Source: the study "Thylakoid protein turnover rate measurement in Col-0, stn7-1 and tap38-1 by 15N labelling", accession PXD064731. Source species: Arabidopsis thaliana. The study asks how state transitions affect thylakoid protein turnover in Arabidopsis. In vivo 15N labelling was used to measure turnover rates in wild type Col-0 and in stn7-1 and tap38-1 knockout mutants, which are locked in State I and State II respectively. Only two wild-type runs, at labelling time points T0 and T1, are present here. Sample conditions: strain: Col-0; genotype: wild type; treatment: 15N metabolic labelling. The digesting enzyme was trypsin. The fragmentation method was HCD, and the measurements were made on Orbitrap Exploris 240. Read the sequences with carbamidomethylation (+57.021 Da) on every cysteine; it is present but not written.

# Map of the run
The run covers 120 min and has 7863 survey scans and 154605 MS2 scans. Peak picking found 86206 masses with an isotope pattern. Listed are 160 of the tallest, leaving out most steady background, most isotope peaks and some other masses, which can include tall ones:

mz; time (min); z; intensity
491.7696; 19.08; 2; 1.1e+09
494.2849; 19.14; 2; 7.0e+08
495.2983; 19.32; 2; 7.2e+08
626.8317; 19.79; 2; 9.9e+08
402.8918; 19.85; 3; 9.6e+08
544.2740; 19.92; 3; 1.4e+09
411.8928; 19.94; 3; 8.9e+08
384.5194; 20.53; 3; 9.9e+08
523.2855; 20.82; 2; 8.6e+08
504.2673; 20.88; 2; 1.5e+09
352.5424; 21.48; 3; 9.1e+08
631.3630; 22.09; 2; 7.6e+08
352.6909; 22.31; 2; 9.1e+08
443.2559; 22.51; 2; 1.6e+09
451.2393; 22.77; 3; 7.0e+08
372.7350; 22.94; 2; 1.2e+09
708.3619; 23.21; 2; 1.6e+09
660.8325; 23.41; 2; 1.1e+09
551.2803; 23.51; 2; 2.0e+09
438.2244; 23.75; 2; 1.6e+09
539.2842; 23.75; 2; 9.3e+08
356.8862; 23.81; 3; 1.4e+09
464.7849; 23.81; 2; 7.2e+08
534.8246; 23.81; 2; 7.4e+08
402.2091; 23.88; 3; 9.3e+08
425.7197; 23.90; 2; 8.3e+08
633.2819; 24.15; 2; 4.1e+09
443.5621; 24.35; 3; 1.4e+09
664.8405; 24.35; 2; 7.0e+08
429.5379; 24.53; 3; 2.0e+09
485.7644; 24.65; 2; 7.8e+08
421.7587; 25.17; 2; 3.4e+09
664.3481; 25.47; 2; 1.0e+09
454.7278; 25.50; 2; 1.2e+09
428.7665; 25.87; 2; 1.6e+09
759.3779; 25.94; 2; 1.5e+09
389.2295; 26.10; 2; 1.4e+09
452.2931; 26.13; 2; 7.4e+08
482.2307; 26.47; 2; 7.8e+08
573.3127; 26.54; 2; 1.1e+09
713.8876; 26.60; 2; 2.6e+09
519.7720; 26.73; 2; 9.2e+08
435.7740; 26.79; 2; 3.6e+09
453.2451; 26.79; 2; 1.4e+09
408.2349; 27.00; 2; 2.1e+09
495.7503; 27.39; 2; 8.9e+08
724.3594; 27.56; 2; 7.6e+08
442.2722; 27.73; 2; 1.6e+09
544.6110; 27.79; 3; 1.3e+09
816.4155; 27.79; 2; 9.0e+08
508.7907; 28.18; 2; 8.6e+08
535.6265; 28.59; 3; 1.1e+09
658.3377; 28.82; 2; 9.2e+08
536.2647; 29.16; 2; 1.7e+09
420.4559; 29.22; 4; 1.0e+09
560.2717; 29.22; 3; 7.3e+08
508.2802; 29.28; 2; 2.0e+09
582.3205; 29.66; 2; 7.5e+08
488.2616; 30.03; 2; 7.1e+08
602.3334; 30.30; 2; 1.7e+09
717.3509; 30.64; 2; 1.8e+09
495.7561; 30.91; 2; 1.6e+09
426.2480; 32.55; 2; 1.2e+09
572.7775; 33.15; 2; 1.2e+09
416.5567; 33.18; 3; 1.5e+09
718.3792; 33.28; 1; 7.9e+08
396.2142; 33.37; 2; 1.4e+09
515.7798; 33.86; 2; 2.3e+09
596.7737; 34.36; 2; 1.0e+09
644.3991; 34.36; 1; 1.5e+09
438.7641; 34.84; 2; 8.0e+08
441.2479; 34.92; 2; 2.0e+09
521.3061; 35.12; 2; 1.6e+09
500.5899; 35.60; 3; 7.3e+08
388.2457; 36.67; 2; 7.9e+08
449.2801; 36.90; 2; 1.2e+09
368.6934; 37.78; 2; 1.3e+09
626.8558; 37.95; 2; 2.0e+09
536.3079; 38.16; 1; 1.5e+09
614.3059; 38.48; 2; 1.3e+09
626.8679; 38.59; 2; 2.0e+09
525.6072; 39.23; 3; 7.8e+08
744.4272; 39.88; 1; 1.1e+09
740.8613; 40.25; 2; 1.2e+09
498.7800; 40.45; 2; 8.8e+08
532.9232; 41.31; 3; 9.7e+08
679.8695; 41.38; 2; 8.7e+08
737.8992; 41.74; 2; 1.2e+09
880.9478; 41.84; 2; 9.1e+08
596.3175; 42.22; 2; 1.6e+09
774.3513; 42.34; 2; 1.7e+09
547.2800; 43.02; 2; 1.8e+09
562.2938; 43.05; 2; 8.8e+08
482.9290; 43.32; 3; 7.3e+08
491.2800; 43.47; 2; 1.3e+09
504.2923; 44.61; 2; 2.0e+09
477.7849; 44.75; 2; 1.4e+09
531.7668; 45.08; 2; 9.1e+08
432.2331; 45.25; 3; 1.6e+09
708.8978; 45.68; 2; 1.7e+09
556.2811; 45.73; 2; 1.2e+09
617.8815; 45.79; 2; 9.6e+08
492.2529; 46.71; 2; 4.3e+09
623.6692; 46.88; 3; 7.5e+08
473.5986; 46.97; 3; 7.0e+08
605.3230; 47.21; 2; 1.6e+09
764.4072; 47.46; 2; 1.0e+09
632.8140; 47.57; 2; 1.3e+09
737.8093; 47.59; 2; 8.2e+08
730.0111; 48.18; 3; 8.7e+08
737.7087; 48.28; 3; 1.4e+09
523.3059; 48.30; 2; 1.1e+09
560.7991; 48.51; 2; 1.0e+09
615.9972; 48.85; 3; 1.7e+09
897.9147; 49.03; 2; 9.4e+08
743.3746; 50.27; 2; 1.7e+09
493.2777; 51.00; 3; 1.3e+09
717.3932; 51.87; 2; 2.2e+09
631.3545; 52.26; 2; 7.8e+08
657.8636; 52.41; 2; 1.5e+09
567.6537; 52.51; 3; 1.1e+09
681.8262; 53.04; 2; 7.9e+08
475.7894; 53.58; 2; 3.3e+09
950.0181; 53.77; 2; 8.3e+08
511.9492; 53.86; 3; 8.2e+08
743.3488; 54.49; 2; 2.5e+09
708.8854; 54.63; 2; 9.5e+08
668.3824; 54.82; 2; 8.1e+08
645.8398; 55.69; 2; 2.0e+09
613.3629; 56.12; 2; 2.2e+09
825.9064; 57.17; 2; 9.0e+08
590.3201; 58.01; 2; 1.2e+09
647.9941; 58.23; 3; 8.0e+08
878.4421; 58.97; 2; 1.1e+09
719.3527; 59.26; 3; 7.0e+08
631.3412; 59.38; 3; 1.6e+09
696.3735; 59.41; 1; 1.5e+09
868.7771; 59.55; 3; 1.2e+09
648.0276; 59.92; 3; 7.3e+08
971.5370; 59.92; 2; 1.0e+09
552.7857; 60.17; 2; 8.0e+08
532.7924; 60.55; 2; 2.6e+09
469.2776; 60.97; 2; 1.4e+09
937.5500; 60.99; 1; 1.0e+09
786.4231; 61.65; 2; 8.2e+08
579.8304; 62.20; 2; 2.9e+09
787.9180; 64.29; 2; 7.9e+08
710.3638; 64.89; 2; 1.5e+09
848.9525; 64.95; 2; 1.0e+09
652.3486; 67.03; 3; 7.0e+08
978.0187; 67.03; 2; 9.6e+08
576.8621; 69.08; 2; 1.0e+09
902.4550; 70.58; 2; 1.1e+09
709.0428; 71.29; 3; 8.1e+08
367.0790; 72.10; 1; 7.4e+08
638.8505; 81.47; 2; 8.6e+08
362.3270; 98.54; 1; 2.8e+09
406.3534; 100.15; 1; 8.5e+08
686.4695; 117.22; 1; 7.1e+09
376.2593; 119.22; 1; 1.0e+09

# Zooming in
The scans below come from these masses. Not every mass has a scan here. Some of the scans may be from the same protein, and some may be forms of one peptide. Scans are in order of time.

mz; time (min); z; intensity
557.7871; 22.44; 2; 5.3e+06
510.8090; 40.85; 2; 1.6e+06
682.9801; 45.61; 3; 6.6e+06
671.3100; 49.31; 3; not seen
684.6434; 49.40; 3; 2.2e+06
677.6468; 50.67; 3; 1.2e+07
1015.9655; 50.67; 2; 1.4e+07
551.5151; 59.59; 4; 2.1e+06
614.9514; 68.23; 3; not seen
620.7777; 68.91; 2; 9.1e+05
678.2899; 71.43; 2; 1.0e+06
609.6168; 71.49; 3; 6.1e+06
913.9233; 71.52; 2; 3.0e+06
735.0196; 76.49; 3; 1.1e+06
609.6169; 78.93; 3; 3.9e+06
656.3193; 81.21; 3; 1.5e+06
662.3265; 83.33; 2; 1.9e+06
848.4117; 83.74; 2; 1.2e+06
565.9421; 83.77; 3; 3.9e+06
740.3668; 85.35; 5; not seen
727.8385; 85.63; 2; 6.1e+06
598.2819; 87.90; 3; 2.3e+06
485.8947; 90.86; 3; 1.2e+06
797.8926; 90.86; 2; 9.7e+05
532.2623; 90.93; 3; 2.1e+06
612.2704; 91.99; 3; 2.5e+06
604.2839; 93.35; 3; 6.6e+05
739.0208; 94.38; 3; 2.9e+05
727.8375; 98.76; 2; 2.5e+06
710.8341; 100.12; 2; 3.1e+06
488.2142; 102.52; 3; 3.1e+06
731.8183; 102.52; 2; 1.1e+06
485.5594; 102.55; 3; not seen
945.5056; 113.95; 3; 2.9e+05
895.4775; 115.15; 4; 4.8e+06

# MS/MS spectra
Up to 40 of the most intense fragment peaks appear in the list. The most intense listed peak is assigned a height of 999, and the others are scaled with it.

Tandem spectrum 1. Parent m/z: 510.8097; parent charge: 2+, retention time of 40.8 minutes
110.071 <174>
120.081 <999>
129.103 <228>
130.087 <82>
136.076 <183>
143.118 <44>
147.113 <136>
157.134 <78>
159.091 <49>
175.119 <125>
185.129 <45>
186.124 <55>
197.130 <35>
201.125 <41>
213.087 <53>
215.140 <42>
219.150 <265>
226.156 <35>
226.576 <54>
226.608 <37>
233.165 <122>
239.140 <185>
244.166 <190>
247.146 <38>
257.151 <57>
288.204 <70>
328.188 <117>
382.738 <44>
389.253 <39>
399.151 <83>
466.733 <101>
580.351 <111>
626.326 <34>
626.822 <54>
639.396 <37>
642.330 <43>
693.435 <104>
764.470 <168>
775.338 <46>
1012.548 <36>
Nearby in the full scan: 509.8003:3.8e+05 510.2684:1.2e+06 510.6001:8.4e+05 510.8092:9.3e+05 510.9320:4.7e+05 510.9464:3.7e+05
Plausible peptides:
1. (+42.01)-TIALGKFTK 0.99
Peak assignments: imm F (120.081), y1-H2O (129.103), b2-H2O (239.140), y7 (764.470), y1 (147.113), b3 (328.188), y5 (580.351), y6 (693.435), y1-NH3 (130.087), internal IA-CO (157.134), b2 (257.151), internal GK (186.124), internal IA (185.129), y7^2 (382.738)

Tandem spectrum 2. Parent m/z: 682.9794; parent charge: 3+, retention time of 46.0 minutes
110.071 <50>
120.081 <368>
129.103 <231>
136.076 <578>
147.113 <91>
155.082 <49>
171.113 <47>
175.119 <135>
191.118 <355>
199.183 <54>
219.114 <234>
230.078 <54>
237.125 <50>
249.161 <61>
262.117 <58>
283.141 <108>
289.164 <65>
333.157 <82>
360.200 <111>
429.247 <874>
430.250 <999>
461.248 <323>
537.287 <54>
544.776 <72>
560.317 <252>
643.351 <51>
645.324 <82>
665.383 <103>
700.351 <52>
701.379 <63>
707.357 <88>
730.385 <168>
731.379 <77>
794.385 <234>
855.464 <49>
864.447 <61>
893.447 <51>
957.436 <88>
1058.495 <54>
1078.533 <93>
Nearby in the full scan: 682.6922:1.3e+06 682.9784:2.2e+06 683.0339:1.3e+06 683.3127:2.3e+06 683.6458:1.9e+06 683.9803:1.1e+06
Plausible peptides:
1. AFNPTQAEETYSM(+15.99)VTANR via the M+1 peak 0.45
2. AFNPTQ(+0.98)AEETYSM(+15.99)VTANR 0.35
Peak assignments, taking the likeliest candidate: imm Y (136.076), imm F (120.081), a2 (191.118), y4 (461.248), y5 (560.317), b2 (219.114), y7 (794.385), y7-CH4SO (730.385), y1 (175.119), y3 (360.200), y6 (707.357), b3 (333.157), y2 (289.164), internal FN (262.117), y9 (1058.495), y8-CH4SO (893.447), y6-CH4SO (643.351)

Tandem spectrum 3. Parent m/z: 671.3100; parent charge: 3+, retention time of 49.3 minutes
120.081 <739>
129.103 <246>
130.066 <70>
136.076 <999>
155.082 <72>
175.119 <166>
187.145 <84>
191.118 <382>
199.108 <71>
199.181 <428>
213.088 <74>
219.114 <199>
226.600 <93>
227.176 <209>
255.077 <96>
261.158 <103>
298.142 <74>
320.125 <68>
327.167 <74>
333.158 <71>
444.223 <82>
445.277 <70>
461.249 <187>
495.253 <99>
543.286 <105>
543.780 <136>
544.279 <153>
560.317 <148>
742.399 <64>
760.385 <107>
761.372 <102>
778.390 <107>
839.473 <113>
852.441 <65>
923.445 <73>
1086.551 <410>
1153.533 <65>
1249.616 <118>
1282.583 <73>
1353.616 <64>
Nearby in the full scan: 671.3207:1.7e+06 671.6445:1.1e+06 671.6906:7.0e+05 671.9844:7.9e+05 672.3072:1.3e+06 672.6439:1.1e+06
Plausible peptides:
1. AFNPTQAEETYS(-18.01)MVTANR 0.30
2. AFNPTQAEE(-18.01)TYSMVTANR 0.20
3. AFNPTQAEET(-18.01)YSMVTANR 0.15
4. AFNPTQAE(-18.01)ETYSMVTANR 0.10
Same sequence; the site is what is uncertain.
Peak assignments, taking the likeliest candidate: imm Y (136.076), imm F (120.081), a2 (191.118), b2 (219.114), y4 (461.249), y1 (175.119), y5 (560.317), y7 (760.385), y5-NH3 (543.286), y4-NH3 (444.223), internal PTQ (327.167), y8 (923.445), y11 (1282.583), b3 (333.158), internal PT (199.108), y10 (1153.533), y12 (1353.616)

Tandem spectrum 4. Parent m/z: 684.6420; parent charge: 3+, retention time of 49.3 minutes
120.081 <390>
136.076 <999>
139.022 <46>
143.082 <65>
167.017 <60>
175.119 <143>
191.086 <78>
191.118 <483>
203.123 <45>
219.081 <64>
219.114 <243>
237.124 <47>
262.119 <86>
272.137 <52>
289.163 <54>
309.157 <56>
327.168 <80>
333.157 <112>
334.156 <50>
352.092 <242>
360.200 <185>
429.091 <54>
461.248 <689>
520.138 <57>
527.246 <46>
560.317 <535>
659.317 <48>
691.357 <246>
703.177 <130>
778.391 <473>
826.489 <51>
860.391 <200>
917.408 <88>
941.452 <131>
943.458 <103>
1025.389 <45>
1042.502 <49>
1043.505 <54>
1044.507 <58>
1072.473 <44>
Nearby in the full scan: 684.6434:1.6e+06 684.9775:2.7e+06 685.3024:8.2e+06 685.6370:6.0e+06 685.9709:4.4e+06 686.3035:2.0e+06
Plausible peptides:
1. AFNPTQAEETYSMVTANR with a sodium ion in place of a proton (+21.982 Da) (unlocalised) 0.90
Peak assignments: imm Y (136.076), y4 (461.248), y5 (560.317), a2 (191.118), y7 (778.391), imm F (120.081), y6 (691.357), b2 (219.114), y15^2 (860.391), y3 (360.200), y1 (175.119), y8 (941.452), b3 (333.157), y16^2 (917.408), internal FN (262.119), internal PTQ (327.168), internal SM-CO (191.086), internal SM (219.081), y9 M+2 (1044.507), internal PTQ-H2O (309.157), y2 (289.163), y9 M+1 (1043.505), y2-NH3 (272.137), y9 (1042.502), b6 (659.317)

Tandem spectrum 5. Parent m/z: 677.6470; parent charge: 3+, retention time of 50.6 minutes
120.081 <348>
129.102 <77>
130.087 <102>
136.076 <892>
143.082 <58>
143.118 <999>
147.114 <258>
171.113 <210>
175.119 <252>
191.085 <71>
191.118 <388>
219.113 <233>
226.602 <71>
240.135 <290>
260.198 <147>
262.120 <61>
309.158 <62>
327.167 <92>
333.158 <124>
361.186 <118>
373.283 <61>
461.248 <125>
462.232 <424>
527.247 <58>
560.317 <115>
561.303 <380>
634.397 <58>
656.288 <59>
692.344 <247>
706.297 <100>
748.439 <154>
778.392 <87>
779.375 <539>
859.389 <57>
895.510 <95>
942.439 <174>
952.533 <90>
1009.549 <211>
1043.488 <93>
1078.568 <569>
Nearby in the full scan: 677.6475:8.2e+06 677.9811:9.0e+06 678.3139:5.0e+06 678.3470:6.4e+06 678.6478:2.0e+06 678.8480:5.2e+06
Relative to scan 4, this peptide measures about 20.99 Da lighter. Recurring here: that scan's b2, b3 and y1.
Plausible peptides:
1. AFNPTQAEETYSMVTAN(+0.98)R 0.98
Peak assignments: imm Y (136.076), y7 (779.375), y4 (462.232), a2 (191.118), y5 (561.303), imm F (120.081), y1 (175.119), y6 (692.344), b2 (219.113), y8 (942.439), b3 (333.158), y3 (361.186), y9 (1043.488), internal PTQ (327.167), internal PTQ-H2O (309.158), internal FN (262.120), internal PTQAEE (656.288), internal PTQAE (527.247), b8 (859.389)

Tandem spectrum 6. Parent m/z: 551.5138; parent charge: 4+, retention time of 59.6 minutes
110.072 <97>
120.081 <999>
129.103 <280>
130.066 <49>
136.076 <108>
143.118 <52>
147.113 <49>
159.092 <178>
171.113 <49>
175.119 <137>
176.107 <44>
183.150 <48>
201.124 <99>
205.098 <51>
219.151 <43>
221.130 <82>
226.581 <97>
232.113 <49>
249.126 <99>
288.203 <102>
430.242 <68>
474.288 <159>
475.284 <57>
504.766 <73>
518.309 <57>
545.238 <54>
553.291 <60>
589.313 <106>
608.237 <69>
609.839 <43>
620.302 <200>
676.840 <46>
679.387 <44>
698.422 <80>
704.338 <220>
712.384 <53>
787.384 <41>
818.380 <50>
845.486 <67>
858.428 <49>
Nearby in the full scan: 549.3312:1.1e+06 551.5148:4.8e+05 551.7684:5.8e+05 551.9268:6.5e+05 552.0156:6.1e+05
Plausible peptides:
1. FTKDEKDLFDIM(+15.99)DDWLR 0.99
Peak assignments: imm F (120.081), y5 (704.338), b10^2 (620.302), imm W (159.092), y3 (474.288), y1 (175.119), y4 (589.313), y2 (288.203), b2 (249.126), a2 (221.130), b11^2 (676.840)

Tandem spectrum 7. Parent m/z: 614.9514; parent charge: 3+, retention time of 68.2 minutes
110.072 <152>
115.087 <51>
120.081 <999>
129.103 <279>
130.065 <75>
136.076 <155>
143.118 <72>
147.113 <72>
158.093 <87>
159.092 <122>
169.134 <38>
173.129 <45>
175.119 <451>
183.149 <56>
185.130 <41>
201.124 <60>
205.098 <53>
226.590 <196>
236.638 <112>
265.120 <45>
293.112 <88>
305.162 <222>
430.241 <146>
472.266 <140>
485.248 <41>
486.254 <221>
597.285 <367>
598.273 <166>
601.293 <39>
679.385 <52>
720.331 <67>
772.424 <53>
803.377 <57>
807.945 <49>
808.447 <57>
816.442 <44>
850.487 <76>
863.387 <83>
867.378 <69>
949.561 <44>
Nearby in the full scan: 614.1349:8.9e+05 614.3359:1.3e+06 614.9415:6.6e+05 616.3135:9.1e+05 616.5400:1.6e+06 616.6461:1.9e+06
Plausible peptides:
1. DEKDLFDIM(+15.99)DDW(+15.99)LR 0.35
Peak assignments: imm F (120.081), y1 (175.119), imm W (159.092), y1-NH3 (158.093), b7 (863.387), y6 (867.378), y5 (720.331), y6-CH4SO (803.377), b5 (601.293)

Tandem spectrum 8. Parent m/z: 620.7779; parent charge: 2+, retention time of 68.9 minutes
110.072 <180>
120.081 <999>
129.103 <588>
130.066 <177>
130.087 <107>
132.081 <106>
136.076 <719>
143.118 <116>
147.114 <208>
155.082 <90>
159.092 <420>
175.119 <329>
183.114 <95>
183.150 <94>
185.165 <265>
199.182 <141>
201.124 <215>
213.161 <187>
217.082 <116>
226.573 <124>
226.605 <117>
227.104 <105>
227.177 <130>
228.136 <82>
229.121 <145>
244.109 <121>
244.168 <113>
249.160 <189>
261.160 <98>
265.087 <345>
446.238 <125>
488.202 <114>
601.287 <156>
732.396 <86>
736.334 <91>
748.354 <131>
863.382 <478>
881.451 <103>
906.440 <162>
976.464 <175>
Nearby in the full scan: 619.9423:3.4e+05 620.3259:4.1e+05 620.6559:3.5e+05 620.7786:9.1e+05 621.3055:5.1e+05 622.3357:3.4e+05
Plausible peptides:
1. DEKDLFDIMD 0.99
Peak assignments: imm F (120.081), b7 (863.382), y2 (265.087), b8 (976.464), b5 (601.287), b6 (748.354), a2 (217.082), b4 (488.202)

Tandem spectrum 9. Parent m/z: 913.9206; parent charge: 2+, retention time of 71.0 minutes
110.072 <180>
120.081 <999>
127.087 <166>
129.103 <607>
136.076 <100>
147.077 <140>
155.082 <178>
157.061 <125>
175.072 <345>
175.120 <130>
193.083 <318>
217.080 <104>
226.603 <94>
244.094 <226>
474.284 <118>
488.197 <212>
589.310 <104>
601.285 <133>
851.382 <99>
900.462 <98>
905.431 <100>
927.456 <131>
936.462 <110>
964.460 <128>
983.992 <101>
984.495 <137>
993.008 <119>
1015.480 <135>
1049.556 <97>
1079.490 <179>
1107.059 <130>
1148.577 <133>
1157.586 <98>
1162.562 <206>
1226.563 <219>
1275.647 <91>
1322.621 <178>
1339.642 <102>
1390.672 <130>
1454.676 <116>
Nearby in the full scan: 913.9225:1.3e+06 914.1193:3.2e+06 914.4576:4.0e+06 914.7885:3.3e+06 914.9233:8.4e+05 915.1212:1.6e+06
Relative to scan 6, this peptide measures about 376.20 Da lighter. Recurring here: scan 6's y1, y3 and y4.
Plausible peptides:
1. DEKDLFDIM(+15.99)DDWLR 0.99
Peak assignments: imm F (120.081), y9 (1226.563), b4 (488.197), y9-CH4SO (1162.562), y8 (1079.490), y10-NH3 (1322.621), b5 (601.285), y1 (175.120), y11-CH4SO (1390.672), y7 (964.460), y3 (474.284), y11 (1454.676), a2 (217.080), y4 (589.310), y10 (1339.642), y6 (851.382), y7-CH4SO (900.462), y10-CH4SO (1275.647)

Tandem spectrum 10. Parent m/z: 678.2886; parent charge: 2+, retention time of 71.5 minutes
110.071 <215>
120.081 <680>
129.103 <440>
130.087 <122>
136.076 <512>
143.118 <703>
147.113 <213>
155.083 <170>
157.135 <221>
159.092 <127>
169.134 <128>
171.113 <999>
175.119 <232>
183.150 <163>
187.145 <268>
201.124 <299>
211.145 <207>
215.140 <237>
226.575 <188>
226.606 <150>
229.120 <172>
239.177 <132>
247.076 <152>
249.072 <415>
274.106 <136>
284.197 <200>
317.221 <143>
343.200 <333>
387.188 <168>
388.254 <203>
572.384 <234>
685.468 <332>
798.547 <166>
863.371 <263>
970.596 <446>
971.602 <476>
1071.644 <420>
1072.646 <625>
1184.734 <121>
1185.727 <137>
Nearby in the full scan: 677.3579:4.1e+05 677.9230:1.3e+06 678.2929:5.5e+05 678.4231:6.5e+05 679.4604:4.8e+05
Plausible peptides:
1. DEKDLFDIMDD 0.45
Peak assignments: imm F (120.081), y2 (249.072), b7 (863.371)

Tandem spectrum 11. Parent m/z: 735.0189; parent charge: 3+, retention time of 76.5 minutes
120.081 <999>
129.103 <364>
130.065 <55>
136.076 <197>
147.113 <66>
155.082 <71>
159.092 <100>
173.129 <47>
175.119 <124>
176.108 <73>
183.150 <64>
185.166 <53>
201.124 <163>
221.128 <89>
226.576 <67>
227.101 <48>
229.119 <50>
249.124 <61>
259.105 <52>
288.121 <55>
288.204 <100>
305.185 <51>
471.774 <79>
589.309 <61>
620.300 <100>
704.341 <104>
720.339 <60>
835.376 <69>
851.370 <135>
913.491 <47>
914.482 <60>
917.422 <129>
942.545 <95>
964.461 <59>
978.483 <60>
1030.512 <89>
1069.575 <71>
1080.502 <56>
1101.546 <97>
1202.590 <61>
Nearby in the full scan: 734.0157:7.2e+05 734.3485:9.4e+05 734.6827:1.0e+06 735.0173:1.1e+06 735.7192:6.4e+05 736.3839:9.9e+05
The same neutral mass as scan 6, in a different charge state, but 17 min later. Recurring here: scan 6's b2, b10^2, y1, y2, y4 and y5.
Plausible peptides:
1. FTKDEKDLFDIM(+15.99)DDWLR 0.90
Peak assignments: imm F (120.081), internal DL-CO (201.124), y6 (851.370), y1 (175.119), y5 (704.341), b10^2 (620.300), imm W (159.092), y2 (288.204), a2 (221.128), y4 (589.309), b2 (249.124), y7 (964.461), internal DL (229.119)

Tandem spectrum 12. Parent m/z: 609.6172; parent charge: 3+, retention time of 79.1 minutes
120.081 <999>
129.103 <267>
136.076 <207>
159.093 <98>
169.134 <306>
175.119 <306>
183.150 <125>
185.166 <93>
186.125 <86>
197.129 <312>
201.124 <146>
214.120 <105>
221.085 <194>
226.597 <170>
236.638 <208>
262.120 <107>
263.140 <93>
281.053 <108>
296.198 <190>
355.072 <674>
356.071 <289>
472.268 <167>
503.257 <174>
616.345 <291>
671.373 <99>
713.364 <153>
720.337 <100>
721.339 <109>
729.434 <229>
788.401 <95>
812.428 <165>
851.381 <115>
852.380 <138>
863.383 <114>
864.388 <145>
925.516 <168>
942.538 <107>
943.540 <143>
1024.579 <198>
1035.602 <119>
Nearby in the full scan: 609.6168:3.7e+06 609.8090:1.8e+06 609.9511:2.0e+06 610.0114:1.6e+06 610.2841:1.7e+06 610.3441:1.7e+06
Plausible peptides:
1. DEKDLFDIMDDW(+15.99)LR 0.30
2. DEKDLFDIM(+15.99)DDWLR 0.05
Same sequence; the site is what is uncertain.
Peak assignments, taking the likeliest candidate: imm F (120.081), y1 (175.119), y3-H2O (472.268), y6 (851.381), b7 (863.383), y5 (720.337), imm W (159.093)

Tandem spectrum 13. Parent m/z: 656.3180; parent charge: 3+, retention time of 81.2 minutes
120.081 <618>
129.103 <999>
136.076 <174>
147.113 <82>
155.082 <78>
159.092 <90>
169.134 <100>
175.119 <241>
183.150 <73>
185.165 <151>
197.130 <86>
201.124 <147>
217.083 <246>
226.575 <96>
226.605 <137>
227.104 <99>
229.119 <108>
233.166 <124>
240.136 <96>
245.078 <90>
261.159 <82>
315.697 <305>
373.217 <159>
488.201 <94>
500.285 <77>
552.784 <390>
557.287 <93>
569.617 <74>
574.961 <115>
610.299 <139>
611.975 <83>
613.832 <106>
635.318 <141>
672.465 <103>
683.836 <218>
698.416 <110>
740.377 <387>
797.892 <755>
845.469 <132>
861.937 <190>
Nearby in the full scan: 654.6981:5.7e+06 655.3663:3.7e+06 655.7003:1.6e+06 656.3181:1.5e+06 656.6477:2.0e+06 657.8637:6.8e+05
Plausible peptides:
1. DEKDLFDIMDDWLRR 0.99
Peak assignments: y12^2 (797.892), imm F (120.081), y8^2 (552.784), y11^2 (740.377), y4^2 (315.697), a2 (217.083), y1 (175.119), y10^2 (683.836), y13^2 (861.937), internal DL-CO (201.124), y9^2 (610.299), internal LF-CO (233.166), y13^3 (574.961), internal DL (229.119), b4 (488.201), imm W (159.092), b2 (245.078), internal LF (261.159)

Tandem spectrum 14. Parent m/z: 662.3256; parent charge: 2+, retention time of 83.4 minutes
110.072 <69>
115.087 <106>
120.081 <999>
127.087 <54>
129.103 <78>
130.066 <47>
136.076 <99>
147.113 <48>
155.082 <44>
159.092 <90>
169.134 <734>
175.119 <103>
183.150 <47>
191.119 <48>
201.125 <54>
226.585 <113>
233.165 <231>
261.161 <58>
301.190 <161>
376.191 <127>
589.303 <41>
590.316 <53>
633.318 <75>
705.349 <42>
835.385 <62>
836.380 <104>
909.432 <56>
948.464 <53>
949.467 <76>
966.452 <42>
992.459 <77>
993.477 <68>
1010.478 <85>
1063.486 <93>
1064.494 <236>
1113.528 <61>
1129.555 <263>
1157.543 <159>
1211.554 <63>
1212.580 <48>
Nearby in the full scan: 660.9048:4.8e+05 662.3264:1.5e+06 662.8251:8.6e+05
Plausible peptides:
1. LFDIMDDWLR 0.80
Peak assignments: imm F (120.081), a2 (233.165), b3 (376.191), y1 (175.119), y8 (1063.486), imm W (159.092), y6 (835.385), b2 (261.161), y7 (948.464), y4 (589.303)

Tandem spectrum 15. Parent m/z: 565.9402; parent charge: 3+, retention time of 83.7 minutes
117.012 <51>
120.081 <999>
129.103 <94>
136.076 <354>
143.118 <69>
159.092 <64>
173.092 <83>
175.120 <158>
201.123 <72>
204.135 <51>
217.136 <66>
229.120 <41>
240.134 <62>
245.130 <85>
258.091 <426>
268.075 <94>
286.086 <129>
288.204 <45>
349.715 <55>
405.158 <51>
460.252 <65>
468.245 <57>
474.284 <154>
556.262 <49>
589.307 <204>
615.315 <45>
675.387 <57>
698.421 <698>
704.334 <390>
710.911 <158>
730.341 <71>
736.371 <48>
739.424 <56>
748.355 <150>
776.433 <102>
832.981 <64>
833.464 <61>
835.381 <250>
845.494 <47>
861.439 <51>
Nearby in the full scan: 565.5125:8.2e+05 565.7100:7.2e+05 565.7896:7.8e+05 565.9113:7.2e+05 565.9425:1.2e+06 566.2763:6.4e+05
Compared with scan 9, this peptide measures about 131.03 Da lighter. The peaks in common include that scan's y1, y3 and y4.
Plausible peptides:
1. EKDLFDIMDDWLR 0.99
Peak assignments: imm F (120.081), y5 (704.334), y6 (835.381), y4 (589.307), y1 (175.120), y3 (474.284), b6 (748.355), internal DL-CO (201.123), b6-H2O (730.341), imm W (159.092), b2-H2O (240.134), b4-H2O (468.245), b7 (861.439), b5-H2O (615.315), y2 (288.204), internal DL (229.120)

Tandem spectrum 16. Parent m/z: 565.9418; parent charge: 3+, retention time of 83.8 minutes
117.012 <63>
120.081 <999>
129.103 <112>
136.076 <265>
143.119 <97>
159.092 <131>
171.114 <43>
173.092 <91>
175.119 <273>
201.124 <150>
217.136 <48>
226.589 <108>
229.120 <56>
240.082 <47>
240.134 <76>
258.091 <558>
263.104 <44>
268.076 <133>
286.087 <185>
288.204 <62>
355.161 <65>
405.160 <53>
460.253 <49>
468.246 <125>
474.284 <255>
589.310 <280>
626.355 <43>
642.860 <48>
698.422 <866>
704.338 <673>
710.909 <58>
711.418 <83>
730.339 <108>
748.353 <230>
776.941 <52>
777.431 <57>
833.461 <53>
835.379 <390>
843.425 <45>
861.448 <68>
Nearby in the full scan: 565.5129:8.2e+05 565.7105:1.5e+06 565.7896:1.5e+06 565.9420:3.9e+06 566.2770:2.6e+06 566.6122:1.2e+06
Same precursor as scan 15 and at about the same time. The peaks in common include that scan's b6, y1, y2, y3, y4, y5 and y6.
Plausible peptides:
1. EKDLFDIMDDWLR 0.99
Peak assignments: imm F (120.081), y5 (704.338), y6 (835.379), y4 (589.310), y1 (175.119), y3 (474.284), b6 (748.353), internal DL-CO (201.124), imm W (159.092), b4-H2O (468.246), b6-H2O (730.339), b2-H2O (240.134), b3-H2O (355.161), y2 (288.204), internal DL (229.120), b7-H2O (843.425), internal FD (263.104)

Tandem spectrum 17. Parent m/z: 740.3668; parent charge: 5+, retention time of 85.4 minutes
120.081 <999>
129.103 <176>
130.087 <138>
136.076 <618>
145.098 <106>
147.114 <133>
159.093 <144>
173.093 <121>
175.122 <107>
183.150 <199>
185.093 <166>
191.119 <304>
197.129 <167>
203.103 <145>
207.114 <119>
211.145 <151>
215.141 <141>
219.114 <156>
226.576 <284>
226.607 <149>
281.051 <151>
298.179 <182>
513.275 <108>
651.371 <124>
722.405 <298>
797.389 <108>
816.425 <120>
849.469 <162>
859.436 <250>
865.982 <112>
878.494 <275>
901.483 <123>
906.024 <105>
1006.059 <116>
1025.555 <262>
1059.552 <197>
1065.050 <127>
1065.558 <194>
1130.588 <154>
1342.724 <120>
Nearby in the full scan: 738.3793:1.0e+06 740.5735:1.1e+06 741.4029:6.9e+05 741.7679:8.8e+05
Plausible peptides:
1. AFNPTQAEETYSMVTANRFWSQIFGVAFSNKR 0.60
Peak assignments: imm F (120.081), imm Y (136.076), a2 (191.119), y6 (722.405), y8 (878.494), y9 (1025.555), y18^2 M+1 (1065.558), b2 (219.114), imm W (159.093), y18^2 (1065.050), y5 (651.371), internal TA (173.093), y9^2 (513.275), y1 (175.122), internal TA-CO (145.098)

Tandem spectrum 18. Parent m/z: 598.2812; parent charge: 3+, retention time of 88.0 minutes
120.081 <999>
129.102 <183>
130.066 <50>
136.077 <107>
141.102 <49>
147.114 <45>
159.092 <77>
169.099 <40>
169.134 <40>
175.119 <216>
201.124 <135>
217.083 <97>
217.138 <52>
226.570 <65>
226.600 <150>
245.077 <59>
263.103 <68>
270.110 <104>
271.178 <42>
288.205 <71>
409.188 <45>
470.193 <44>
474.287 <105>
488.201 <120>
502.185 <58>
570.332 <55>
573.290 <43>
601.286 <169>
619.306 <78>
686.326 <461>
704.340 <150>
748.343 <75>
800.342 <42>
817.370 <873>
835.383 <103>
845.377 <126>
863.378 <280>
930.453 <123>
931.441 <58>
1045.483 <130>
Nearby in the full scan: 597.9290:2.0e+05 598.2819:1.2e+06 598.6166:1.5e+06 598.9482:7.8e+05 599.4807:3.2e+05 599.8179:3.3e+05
Plausible peptides: not identified

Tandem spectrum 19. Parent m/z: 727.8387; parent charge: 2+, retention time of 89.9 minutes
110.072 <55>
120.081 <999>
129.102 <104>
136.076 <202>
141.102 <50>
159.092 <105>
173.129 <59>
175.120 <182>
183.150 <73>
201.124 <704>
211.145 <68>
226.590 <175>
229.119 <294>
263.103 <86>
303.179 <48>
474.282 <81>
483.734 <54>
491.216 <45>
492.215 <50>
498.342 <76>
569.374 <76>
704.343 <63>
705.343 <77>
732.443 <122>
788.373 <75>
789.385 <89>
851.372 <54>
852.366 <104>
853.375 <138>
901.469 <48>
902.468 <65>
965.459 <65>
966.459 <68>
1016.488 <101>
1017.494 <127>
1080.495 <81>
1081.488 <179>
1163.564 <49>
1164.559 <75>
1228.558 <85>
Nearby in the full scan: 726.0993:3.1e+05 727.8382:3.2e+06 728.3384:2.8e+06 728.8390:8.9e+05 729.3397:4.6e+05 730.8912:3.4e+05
Against scan 9, this peptide measures about 372.16 Da lighter. Shared peaks include that scan's y1, y3 and y6. Moved by the same mass: that scan's b5 to 229.119 (b2 here).
Plausible peptides:
1. DLFDIM(+15.99)DDWLR 0.99
Peak assignments: imm F (120.081), a2 (201.124), b2 (229.119), y1 (175.120), imm W (159.092), internal FD (263.103), y3 (474.282), y5 (704.343), y6 (851.372), b4 (491.216)

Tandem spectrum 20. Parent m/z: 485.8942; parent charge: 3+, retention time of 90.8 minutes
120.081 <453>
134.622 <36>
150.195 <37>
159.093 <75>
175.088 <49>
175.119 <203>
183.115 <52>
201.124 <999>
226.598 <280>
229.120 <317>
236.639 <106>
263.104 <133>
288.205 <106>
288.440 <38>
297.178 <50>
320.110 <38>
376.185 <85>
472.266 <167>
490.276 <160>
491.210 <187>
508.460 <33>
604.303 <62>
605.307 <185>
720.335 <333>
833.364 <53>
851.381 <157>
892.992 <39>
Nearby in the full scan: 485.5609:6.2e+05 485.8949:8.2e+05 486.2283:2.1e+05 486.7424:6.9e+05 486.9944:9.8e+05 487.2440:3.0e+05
Plausible peptides:
1. DLFDIMDDW(+15.99)LR via the M+1 peak 0.99
Peak assignments: a2 (201.124), imm F (120.081), y5 (720.335), b2 (229.120), y1 (175.119), b4 (491.210), y4 (605.307), y3-H2O (472.266), y3 (490.276), y6 (851.381), internal FD (263.104), y2 (288.205), b3 (376.185), imm W (159.093), b5 (604.303), y6-H2O (833.364)

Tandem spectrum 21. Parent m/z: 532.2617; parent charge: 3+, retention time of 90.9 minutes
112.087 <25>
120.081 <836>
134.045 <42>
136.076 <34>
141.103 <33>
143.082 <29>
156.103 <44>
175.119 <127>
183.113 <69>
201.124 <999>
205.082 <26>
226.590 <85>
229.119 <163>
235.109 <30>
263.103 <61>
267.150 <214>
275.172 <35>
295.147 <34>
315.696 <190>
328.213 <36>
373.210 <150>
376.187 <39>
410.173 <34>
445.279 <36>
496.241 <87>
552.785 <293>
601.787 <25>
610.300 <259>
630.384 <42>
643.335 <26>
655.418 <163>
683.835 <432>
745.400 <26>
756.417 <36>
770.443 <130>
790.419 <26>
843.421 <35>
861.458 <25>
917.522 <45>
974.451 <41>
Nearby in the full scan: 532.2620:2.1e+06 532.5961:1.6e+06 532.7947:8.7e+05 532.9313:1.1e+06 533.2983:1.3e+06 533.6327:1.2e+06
Relative to scan 13, the neutral mass is about 372.17 Da lighter. Recurring here: that scan's y1, y4^2, y8^2, y9^2 and y10^2.
Plausible peptides:
1. DLFDIMDDWLRR 0.99
Peak assignments: a2 (201.124), imm F (120.081), y10^2 (683.835), y8^2 (552.785), y9^2 (610.300), y4^2 (315.696), b2 (229.119), y5^2 (373.210), y1 (175.119), y7^2 (496.241), internal FD (263.103), y4 (630.384), y7-NH3 (974.451), b3 (376.187), internal FD-CO (235.109), imm R-NH3 (112.087), y9-NH3^2 (601.787)
Another precursor seems to contribute: FFDPLGLAGK (2+, m/z 532.79): y3 (275.172), b2 (295.147), b3 (410.173), y5 (445.279), y7 (655.418), y8 (770.443), b7 (790.419), b8 (861.458)

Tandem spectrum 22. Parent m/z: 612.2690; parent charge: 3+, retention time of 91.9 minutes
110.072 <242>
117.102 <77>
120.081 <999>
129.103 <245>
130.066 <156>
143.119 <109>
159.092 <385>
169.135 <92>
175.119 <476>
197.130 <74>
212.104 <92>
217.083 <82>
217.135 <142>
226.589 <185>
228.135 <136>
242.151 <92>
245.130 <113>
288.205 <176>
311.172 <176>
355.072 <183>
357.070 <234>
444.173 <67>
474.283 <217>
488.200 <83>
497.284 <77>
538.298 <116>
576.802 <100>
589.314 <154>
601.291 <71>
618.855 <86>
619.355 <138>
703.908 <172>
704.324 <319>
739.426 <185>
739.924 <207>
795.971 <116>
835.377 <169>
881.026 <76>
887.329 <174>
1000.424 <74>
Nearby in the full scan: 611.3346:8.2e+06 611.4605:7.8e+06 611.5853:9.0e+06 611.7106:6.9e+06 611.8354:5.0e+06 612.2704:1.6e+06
Plausible peptides: no peptide assigned

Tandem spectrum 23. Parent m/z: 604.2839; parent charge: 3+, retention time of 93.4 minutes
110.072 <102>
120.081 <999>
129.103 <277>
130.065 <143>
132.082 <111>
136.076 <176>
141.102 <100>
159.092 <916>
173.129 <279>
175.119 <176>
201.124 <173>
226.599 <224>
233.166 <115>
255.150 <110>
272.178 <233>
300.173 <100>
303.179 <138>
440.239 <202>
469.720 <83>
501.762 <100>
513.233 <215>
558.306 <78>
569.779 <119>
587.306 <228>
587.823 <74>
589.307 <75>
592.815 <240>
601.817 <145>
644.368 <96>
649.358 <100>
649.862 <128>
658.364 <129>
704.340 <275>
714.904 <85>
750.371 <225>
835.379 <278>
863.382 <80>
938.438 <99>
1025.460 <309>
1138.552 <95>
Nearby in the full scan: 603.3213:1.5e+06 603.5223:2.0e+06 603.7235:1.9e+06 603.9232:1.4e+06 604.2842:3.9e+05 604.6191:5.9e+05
Against scan 9, this peptide measures about 16.00 Da lighter. Recurring here: that scan's y1 and y4. Shifted by that mass: that scan's y6 to 835.379.
Plausible peptides:
1. DEKDLFDIMDDWLR 0.90
Peak assignments: imm F (120.081), imm W (159.092), y6 (835.379), y5 (704.340), y1 (175.119), b7 (863.382), y4 (589.307)
Another precursor seems to contribute: KVFSAHFGQLSIIFLWLSGMYFHGAR (5+, m/z 603.32): y3 (303.179), y4 (440.239), y5 (587.306), y6 (750.371), y8 (938.438), y9 (1025.460), y10 (1138.552)

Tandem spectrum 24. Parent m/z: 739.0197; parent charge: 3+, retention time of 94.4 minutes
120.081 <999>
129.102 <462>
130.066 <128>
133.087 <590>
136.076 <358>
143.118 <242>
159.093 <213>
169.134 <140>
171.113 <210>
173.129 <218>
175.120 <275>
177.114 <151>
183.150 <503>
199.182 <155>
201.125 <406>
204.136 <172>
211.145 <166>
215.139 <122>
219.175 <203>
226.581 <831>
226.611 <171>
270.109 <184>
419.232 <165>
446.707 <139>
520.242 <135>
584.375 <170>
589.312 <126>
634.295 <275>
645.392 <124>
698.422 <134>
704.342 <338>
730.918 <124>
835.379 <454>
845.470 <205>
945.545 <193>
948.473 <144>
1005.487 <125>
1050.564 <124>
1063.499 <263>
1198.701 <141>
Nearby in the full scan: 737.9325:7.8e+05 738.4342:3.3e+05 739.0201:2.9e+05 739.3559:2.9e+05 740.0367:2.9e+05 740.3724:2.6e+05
Against scan 11, this peptide measures about 12.00 Da heavier. Recurring here: scan 11's y1, y4 and y5.
Plausible peptides:
1. (+27.99)-FTKDEKDLFDIMDDWLR 0.80
Peak assignments: imm F (120.081), y6 (835.379), y5 (704.342), y1 (175.120), b10^2 (634.295), y8 (1063.499), imm W (159.093), y7 (948.473), b7^2 (446.707), b4 (520.242), y4 (589.312), b8 (1005.487)

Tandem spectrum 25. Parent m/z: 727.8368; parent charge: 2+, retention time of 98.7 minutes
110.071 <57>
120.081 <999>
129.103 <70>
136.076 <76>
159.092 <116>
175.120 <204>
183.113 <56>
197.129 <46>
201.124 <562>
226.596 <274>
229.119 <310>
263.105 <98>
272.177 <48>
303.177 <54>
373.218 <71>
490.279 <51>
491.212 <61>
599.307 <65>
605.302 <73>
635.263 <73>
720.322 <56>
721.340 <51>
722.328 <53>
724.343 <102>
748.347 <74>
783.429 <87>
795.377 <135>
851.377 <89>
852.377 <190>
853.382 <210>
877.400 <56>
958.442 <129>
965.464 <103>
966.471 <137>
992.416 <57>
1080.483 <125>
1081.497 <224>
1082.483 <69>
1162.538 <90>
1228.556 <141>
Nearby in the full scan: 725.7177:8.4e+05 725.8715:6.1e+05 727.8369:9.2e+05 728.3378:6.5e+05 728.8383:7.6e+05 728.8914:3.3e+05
Same precursor as scan 19, but 9 min later. A modification may sit on another residue here, which would move the fragments between the two sites. Recurring here: scan 19's b2, b4, y1 and y6.
Plausible peptides:
1. DLFDIMDDW(+15.99)LR 0.75
Peak assignments: imm F (120.081), a2 (201.124), b2 (229.119), y1 (175.120), imm W (159.092), internal FD (263.105), y6 (851.377), y4 (605.302), b4 (491.212), y5 (720.322), y3 (490.279)

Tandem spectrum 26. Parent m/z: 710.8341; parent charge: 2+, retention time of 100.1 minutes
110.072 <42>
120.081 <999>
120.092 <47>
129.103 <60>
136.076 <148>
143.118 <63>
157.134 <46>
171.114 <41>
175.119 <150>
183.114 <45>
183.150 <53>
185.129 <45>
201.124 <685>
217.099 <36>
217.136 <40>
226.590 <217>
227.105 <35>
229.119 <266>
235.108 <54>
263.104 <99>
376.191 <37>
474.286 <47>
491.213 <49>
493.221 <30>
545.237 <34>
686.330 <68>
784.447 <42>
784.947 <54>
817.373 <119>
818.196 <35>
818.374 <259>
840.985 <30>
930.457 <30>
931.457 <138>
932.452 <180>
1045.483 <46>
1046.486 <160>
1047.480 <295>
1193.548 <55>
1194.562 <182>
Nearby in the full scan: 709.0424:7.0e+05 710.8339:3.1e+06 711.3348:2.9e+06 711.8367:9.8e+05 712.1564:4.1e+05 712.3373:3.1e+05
Plausible peptides:
1. DLFDIMD(-18.01)DWLR 0.45
2. DLFDIMDD(-18.01)WLR 0.45
Same sequence; the site is what is uncertain.
Peak assignments, taking the likeliest candidate: imm F (120.081), a2 (201.124), b2 (229.119), y1 (175.119), y6 (817.373), internal FD (263.104), y5 (686.330), internal FD-CO (235.108), b4 (491.213), y3 (474.286), y8 (1045.483), b3 (376.191), y7 (930.457)

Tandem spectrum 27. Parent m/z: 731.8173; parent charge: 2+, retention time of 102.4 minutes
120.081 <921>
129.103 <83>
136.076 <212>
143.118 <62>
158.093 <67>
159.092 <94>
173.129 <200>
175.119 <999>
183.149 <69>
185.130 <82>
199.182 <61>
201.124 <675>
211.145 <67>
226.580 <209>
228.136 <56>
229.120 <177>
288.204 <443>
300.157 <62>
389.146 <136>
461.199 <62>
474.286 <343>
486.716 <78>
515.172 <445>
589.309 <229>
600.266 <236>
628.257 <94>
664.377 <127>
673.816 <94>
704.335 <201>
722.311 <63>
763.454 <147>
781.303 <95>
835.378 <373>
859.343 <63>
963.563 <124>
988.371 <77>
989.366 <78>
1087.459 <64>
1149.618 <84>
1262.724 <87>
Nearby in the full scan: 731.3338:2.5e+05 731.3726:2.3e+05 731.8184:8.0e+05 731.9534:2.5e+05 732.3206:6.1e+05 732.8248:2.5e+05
Compared with scan 19, this peptide measures about 7.96 Da heavier. Recurring here: scan 19's b2, y1, y3 and y5.
Plausible peptides:
1. DLFDIMDDWLR, carrying an aluminium ion in place of three protons (+23.958 Da) at an undetermined site 0.90
Peak assignments: y1 (175.119), imm F (120.081), a2 (201.124), b4 (515.172), y2 (288.204), y6 (835.378), y3 (474.286), a5 (600.266), y4 (589.309), y5 (704.335), b2 (229.120), imm W (159.092), b5 (628.257), b8 (989.366), y1-NH3 (158.093), y8 (1087.459)

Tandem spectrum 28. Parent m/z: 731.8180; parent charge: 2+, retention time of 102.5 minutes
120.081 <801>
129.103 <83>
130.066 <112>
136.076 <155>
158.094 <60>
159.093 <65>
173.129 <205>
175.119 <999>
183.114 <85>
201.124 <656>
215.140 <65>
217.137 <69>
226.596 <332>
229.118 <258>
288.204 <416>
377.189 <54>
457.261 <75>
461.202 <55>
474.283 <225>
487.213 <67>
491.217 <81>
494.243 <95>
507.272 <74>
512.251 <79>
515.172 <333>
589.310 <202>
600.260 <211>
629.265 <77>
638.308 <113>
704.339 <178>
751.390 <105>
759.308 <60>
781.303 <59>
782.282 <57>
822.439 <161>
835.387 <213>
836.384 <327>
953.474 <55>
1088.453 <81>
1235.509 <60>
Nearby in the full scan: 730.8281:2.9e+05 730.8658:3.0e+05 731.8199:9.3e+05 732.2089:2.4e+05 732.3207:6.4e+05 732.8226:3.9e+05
Same precursor as scan 27 and at about the same time. Recurring here: scan 27's b2, b4, y1, y2, y3, y4, y5 and y6.
Plausible peptides:
1. DLFDIMDDWLR and an aluminium ion in place of three protons (+23.958 Da), position not fixed by the fragments 0.90
Peak assignments: y1 (175.119), imm F (120.081), a2 (201.124), y2 (288.204), b4 (515.172), b2 (229.118), y3 (474.283), y6 (835.387), y4 (589.310), y5 (704.339), y3-NH3 (457.261), imm W (159.093), y1-NH3 (158.094)

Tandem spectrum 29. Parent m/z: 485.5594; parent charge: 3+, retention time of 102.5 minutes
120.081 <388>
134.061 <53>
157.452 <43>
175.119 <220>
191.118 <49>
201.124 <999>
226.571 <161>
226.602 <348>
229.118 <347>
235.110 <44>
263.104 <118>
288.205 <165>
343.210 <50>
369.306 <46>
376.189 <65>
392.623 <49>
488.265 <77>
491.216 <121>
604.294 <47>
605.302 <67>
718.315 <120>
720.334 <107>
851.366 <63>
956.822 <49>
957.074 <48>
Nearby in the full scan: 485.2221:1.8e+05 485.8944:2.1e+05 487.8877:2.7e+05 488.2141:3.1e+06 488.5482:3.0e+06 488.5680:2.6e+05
The same neutral mass as scan 19, in a different charge state, but 13 min later. A modification may sit on another residue here, which would move the fragments between the two sites. The peaks in common include scan 19's b2, b4, y1 and y6.
Plausible peptides:
1. DLFDIMDDW(+15.99)LR 0.75
Peak assignments: a2 (201.124), imm F (120.081), b2 (229.118), y1 (175.119), y2 (288.205), b4 (491.216), internal FD (263.104), y5 (720.334), y4 (605.302), b3 (376.189), y6 (851.366), b5 (604.294), internal FD-CO (235.110)

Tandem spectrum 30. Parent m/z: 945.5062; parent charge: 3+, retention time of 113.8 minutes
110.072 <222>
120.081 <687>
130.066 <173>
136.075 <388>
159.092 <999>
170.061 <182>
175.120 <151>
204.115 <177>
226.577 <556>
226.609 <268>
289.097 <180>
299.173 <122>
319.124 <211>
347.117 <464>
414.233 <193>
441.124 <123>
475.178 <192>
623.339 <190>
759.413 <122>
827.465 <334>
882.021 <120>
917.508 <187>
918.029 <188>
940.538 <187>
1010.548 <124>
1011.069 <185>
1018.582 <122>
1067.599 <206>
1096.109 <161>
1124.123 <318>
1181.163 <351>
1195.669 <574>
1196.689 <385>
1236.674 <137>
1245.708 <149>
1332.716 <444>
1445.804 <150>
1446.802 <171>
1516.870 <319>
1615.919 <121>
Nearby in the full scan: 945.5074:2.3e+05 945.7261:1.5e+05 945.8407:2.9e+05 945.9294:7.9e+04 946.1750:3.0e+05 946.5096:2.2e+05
Plausible peptides:
1. WCQLGGLWAFVALHGAFALIGFMLR 0.99
Peak assignments: imm W (159.092), imm F (120.081), y11 (1195.669), b2 (347.117), y12 (1332.716), y14 (1516.870), y21^2 (1124.123), imm H (110.072), a2 (319.124), y9 (1067.599), b3 (475.178), y5 (623.339), y17^2 (917.508), internal CQ (289.097), y13 M+1 (1446.802), y1 (175.120), y13 (1445.804), y18^2 (1010.548), internal QLG (299.173), y15 (1615.919)

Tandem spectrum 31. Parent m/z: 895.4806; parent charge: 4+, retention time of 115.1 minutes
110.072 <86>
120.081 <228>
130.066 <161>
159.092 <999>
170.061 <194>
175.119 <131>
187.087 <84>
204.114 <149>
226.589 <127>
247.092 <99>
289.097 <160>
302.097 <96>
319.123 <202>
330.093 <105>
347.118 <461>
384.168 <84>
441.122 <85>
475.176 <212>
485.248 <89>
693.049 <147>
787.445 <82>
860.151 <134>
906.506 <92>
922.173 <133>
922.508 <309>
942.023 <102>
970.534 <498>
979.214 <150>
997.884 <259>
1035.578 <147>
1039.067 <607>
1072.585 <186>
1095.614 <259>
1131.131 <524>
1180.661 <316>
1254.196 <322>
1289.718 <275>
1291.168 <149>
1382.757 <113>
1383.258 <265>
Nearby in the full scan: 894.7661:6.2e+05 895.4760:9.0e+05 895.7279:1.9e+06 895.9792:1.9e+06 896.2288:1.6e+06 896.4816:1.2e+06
Against scan 30, the neutral mass is about 744.40 Da heavier. Recurring here: scan 30's b2, b3 and y1. Shifted by that mass, divided by the ion's charge: that scan's y17^2 to 1289.718 (y23^2 here), y18^2 to 1382.757 (y24^2 here).
Plausible peptides:
1. WCQLGGLWAFVALHGAFALIGFMLRQFELAR 0.90
Peak assignments: imm W (159.092), y18^2 (1039.067), y20^2 (1131.131), y17^2 (970.534), b2 (347.118), y22^2 (1254.196), y21^2 (1180.661), y24^3 M+1 (922.508), y23^2 (1289.718), y24^2 M+1 (1383.258), y27^3 (997.884), y19^2 (1095.614), imm F (120.081), b3 (475.176), a2 (319.123), internal CQ (289.097), y28^3 (1035.578), y18^3 (693.049), y23^3 (860.151), y24^3 (922.173), y1 (175.119), y24^2 (1382.757), y16^2 (942.023), y15^2 (906.506), imm H (110.072), y21^3 (787.445)

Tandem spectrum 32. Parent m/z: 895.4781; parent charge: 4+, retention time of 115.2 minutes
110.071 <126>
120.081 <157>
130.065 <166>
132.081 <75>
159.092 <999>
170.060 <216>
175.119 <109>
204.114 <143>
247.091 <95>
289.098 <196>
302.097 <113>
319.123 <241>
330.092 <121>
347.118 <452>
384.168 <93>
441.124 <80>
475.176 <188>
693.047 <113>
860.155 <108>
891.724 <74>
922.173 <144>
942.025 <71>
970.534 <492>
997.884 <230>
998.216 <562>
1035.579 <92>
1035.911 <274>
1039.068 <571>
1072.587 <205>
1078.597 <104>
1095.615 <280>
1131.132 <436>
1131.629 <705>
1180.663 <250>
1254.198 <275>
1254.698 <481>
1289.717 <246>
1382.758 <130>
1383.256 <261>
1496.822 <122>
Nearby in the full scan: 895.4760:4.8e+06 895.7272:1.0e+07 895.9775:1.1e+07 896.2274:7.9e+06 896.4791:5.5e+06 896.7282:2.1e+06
Same precursor as scan 31 and at about the same time. The peaks in common include that scan's y21^2, y22^2, y23^2, y23^3, y24^2, y24^3, y27^3 and y28^3.
Plausible peptides:
1. WCQLGGLWAFVALHGAFALIGFMLRQFELAR 0.90
Peak assignments: imm W (159.092), y20^2 M+1 (1131.629), y18^2 (1039.068), y27^3 M+1 (998.216), y17^2 (970.534), y22^2 M+1 (1254.698), b2 (347.118), y20^2 (1131.132), y19^2 (1095.615), y22^2 (1254.198), y28^3 M+1 (1035.911), y24^2 M+1 (1383.256), y21^2 (1180.663), y23^2 (1289.717), a2 (319.123), y27^3 (997.884), internal CQ (289.098), b3 (475.176), imm F (120.081), y24^3 (922.173), y24^2 (1382.758), imm H (110.071), y18^3 (693.047), y1 (175.119), y23^3 (860.155), y28^3 (1035.579), y16^2 (942.025)

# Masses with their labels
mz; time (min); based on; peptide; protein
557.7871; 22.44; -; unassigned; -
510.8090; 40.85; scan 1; (+42.01)-TIALGKFTK; psbD
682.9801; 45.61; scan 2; AFNPTQAEETYSM(+15.99)VTANR via the M+1 peak (modification uncertain); psbD
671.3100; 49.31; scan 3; AFNPTQAEETYS(-18.01)MVTANR (site uncertain); psbD
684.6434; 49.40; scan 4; AFNPTQAEETYSMVTANR plus a sodium ion in place of a proton (+21.982 Da), site not determined; psbD
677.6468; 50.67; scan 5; AFNPTQAEETYSMVTAN(+0.98)R; psbD
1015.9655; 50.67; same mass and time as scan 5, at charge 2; AFNPTQAEETYSMVTAN(+0.98)R; psbD
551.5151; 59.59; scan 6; FTKDEKDLFDIM(+15.99)DDWLR; psbD
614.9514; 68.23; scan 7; DEKDLFDIM(+15.99)DDW(+15.99)LR (only a guess); psbD, if the peptide is right
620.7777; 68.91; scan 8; DEKDLFDIMD; psbD
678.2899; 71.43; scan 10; DEKDLFDIMDD (only a guess); psbD, if the peptide is right
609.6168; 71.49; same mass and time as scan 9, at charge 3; DEKDLFDIM(+15.99)DDWLR; psbD
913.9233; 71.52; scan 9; DEKDLFDIM(+15.99)DDWLR; psbD
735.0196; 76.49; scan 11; FTKDEKDLFDIM(+15.99)DDWLR; psbD
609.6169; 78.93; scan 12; DEKDLFDIMDDW(+15.99)LR (only a guess); psbD, if the peptide is right
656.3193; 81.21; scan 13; DEKDLFDIMDDWLRR; psbD
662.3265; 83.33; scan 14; LFDIMDDWLR (uncertain); psbD, if the peptide is right
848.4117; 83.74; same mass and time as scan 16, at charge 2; EKDLFDIMDDWLR; psbD
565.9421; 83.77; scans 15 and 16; EKDLFDIMDDWLR; psbD
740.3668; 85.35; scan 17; AFNPTQAEETYSMVTANRFWSQIFGVAFSNKR (uncertain); psbD, if the peptide is right
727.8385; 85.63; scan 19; DLFDIM(+15.99)DDWLR; psbD
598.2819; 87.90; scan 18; unassigned; -
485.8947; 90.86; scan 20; DLFDIMDDW(+15.99)LR via the M+1 peak; psbD
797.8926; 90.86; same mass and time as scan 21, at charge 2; DLFDIMDDWLRR; psbD
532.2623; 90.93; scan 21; DLFDIMDDWLRR; psbD
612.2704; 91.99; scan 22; unassigned; -
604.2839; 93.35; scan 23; DEKDLFDIMDDWLR; psbD
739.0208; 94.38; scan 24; (+27.99)-FTKDEKDLFDIMDDWLR (uncertain); psbD, if the peptide is right
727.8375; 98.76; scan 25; DLFDIMDDW(+15.99)LR (uncertain); psbD, if the peptide is right
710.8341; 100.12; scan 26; DLFDIMD(-18.01)DWLR (site uncertain); psbD
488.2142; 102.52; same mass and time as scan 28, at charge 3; DLFDIMDDWLR and an aluminium ion in place of three protons (+23.958 Da), position not fixed by the fragments; psbD
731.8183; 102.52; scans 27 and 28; DLFDIMDDWLR with an aluminium ion in place of three protons (+23.958 Da); the site is not settled; psbD
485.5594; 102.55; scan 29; DLFDIMDDW(+15.99)LR (uncertain); psbD, if the peptide is right
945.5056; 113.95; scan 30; WCQLGGLWAFVALHGAFALIGFMLR; psbD
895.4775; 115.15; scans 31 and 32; WCQLGGLWAFVALHGAFALIGFMLRQFELAR; psbD

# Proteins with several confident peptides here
- Scans 1, 2, 3, 4, 5, 6, 8, 9, 11, 13, 15, 16, 19, 20, 21, 23, 26, 27, 28, 30, 31 and 32: 11 peptides of Photosystem II D2 protein (psbD, P56761). These scans cover residues 2-25, 105-135 and 235-252 of its 353 residues. Scans 7, 10, 12, 14, 17, 24, 25 and 29 may belong here too.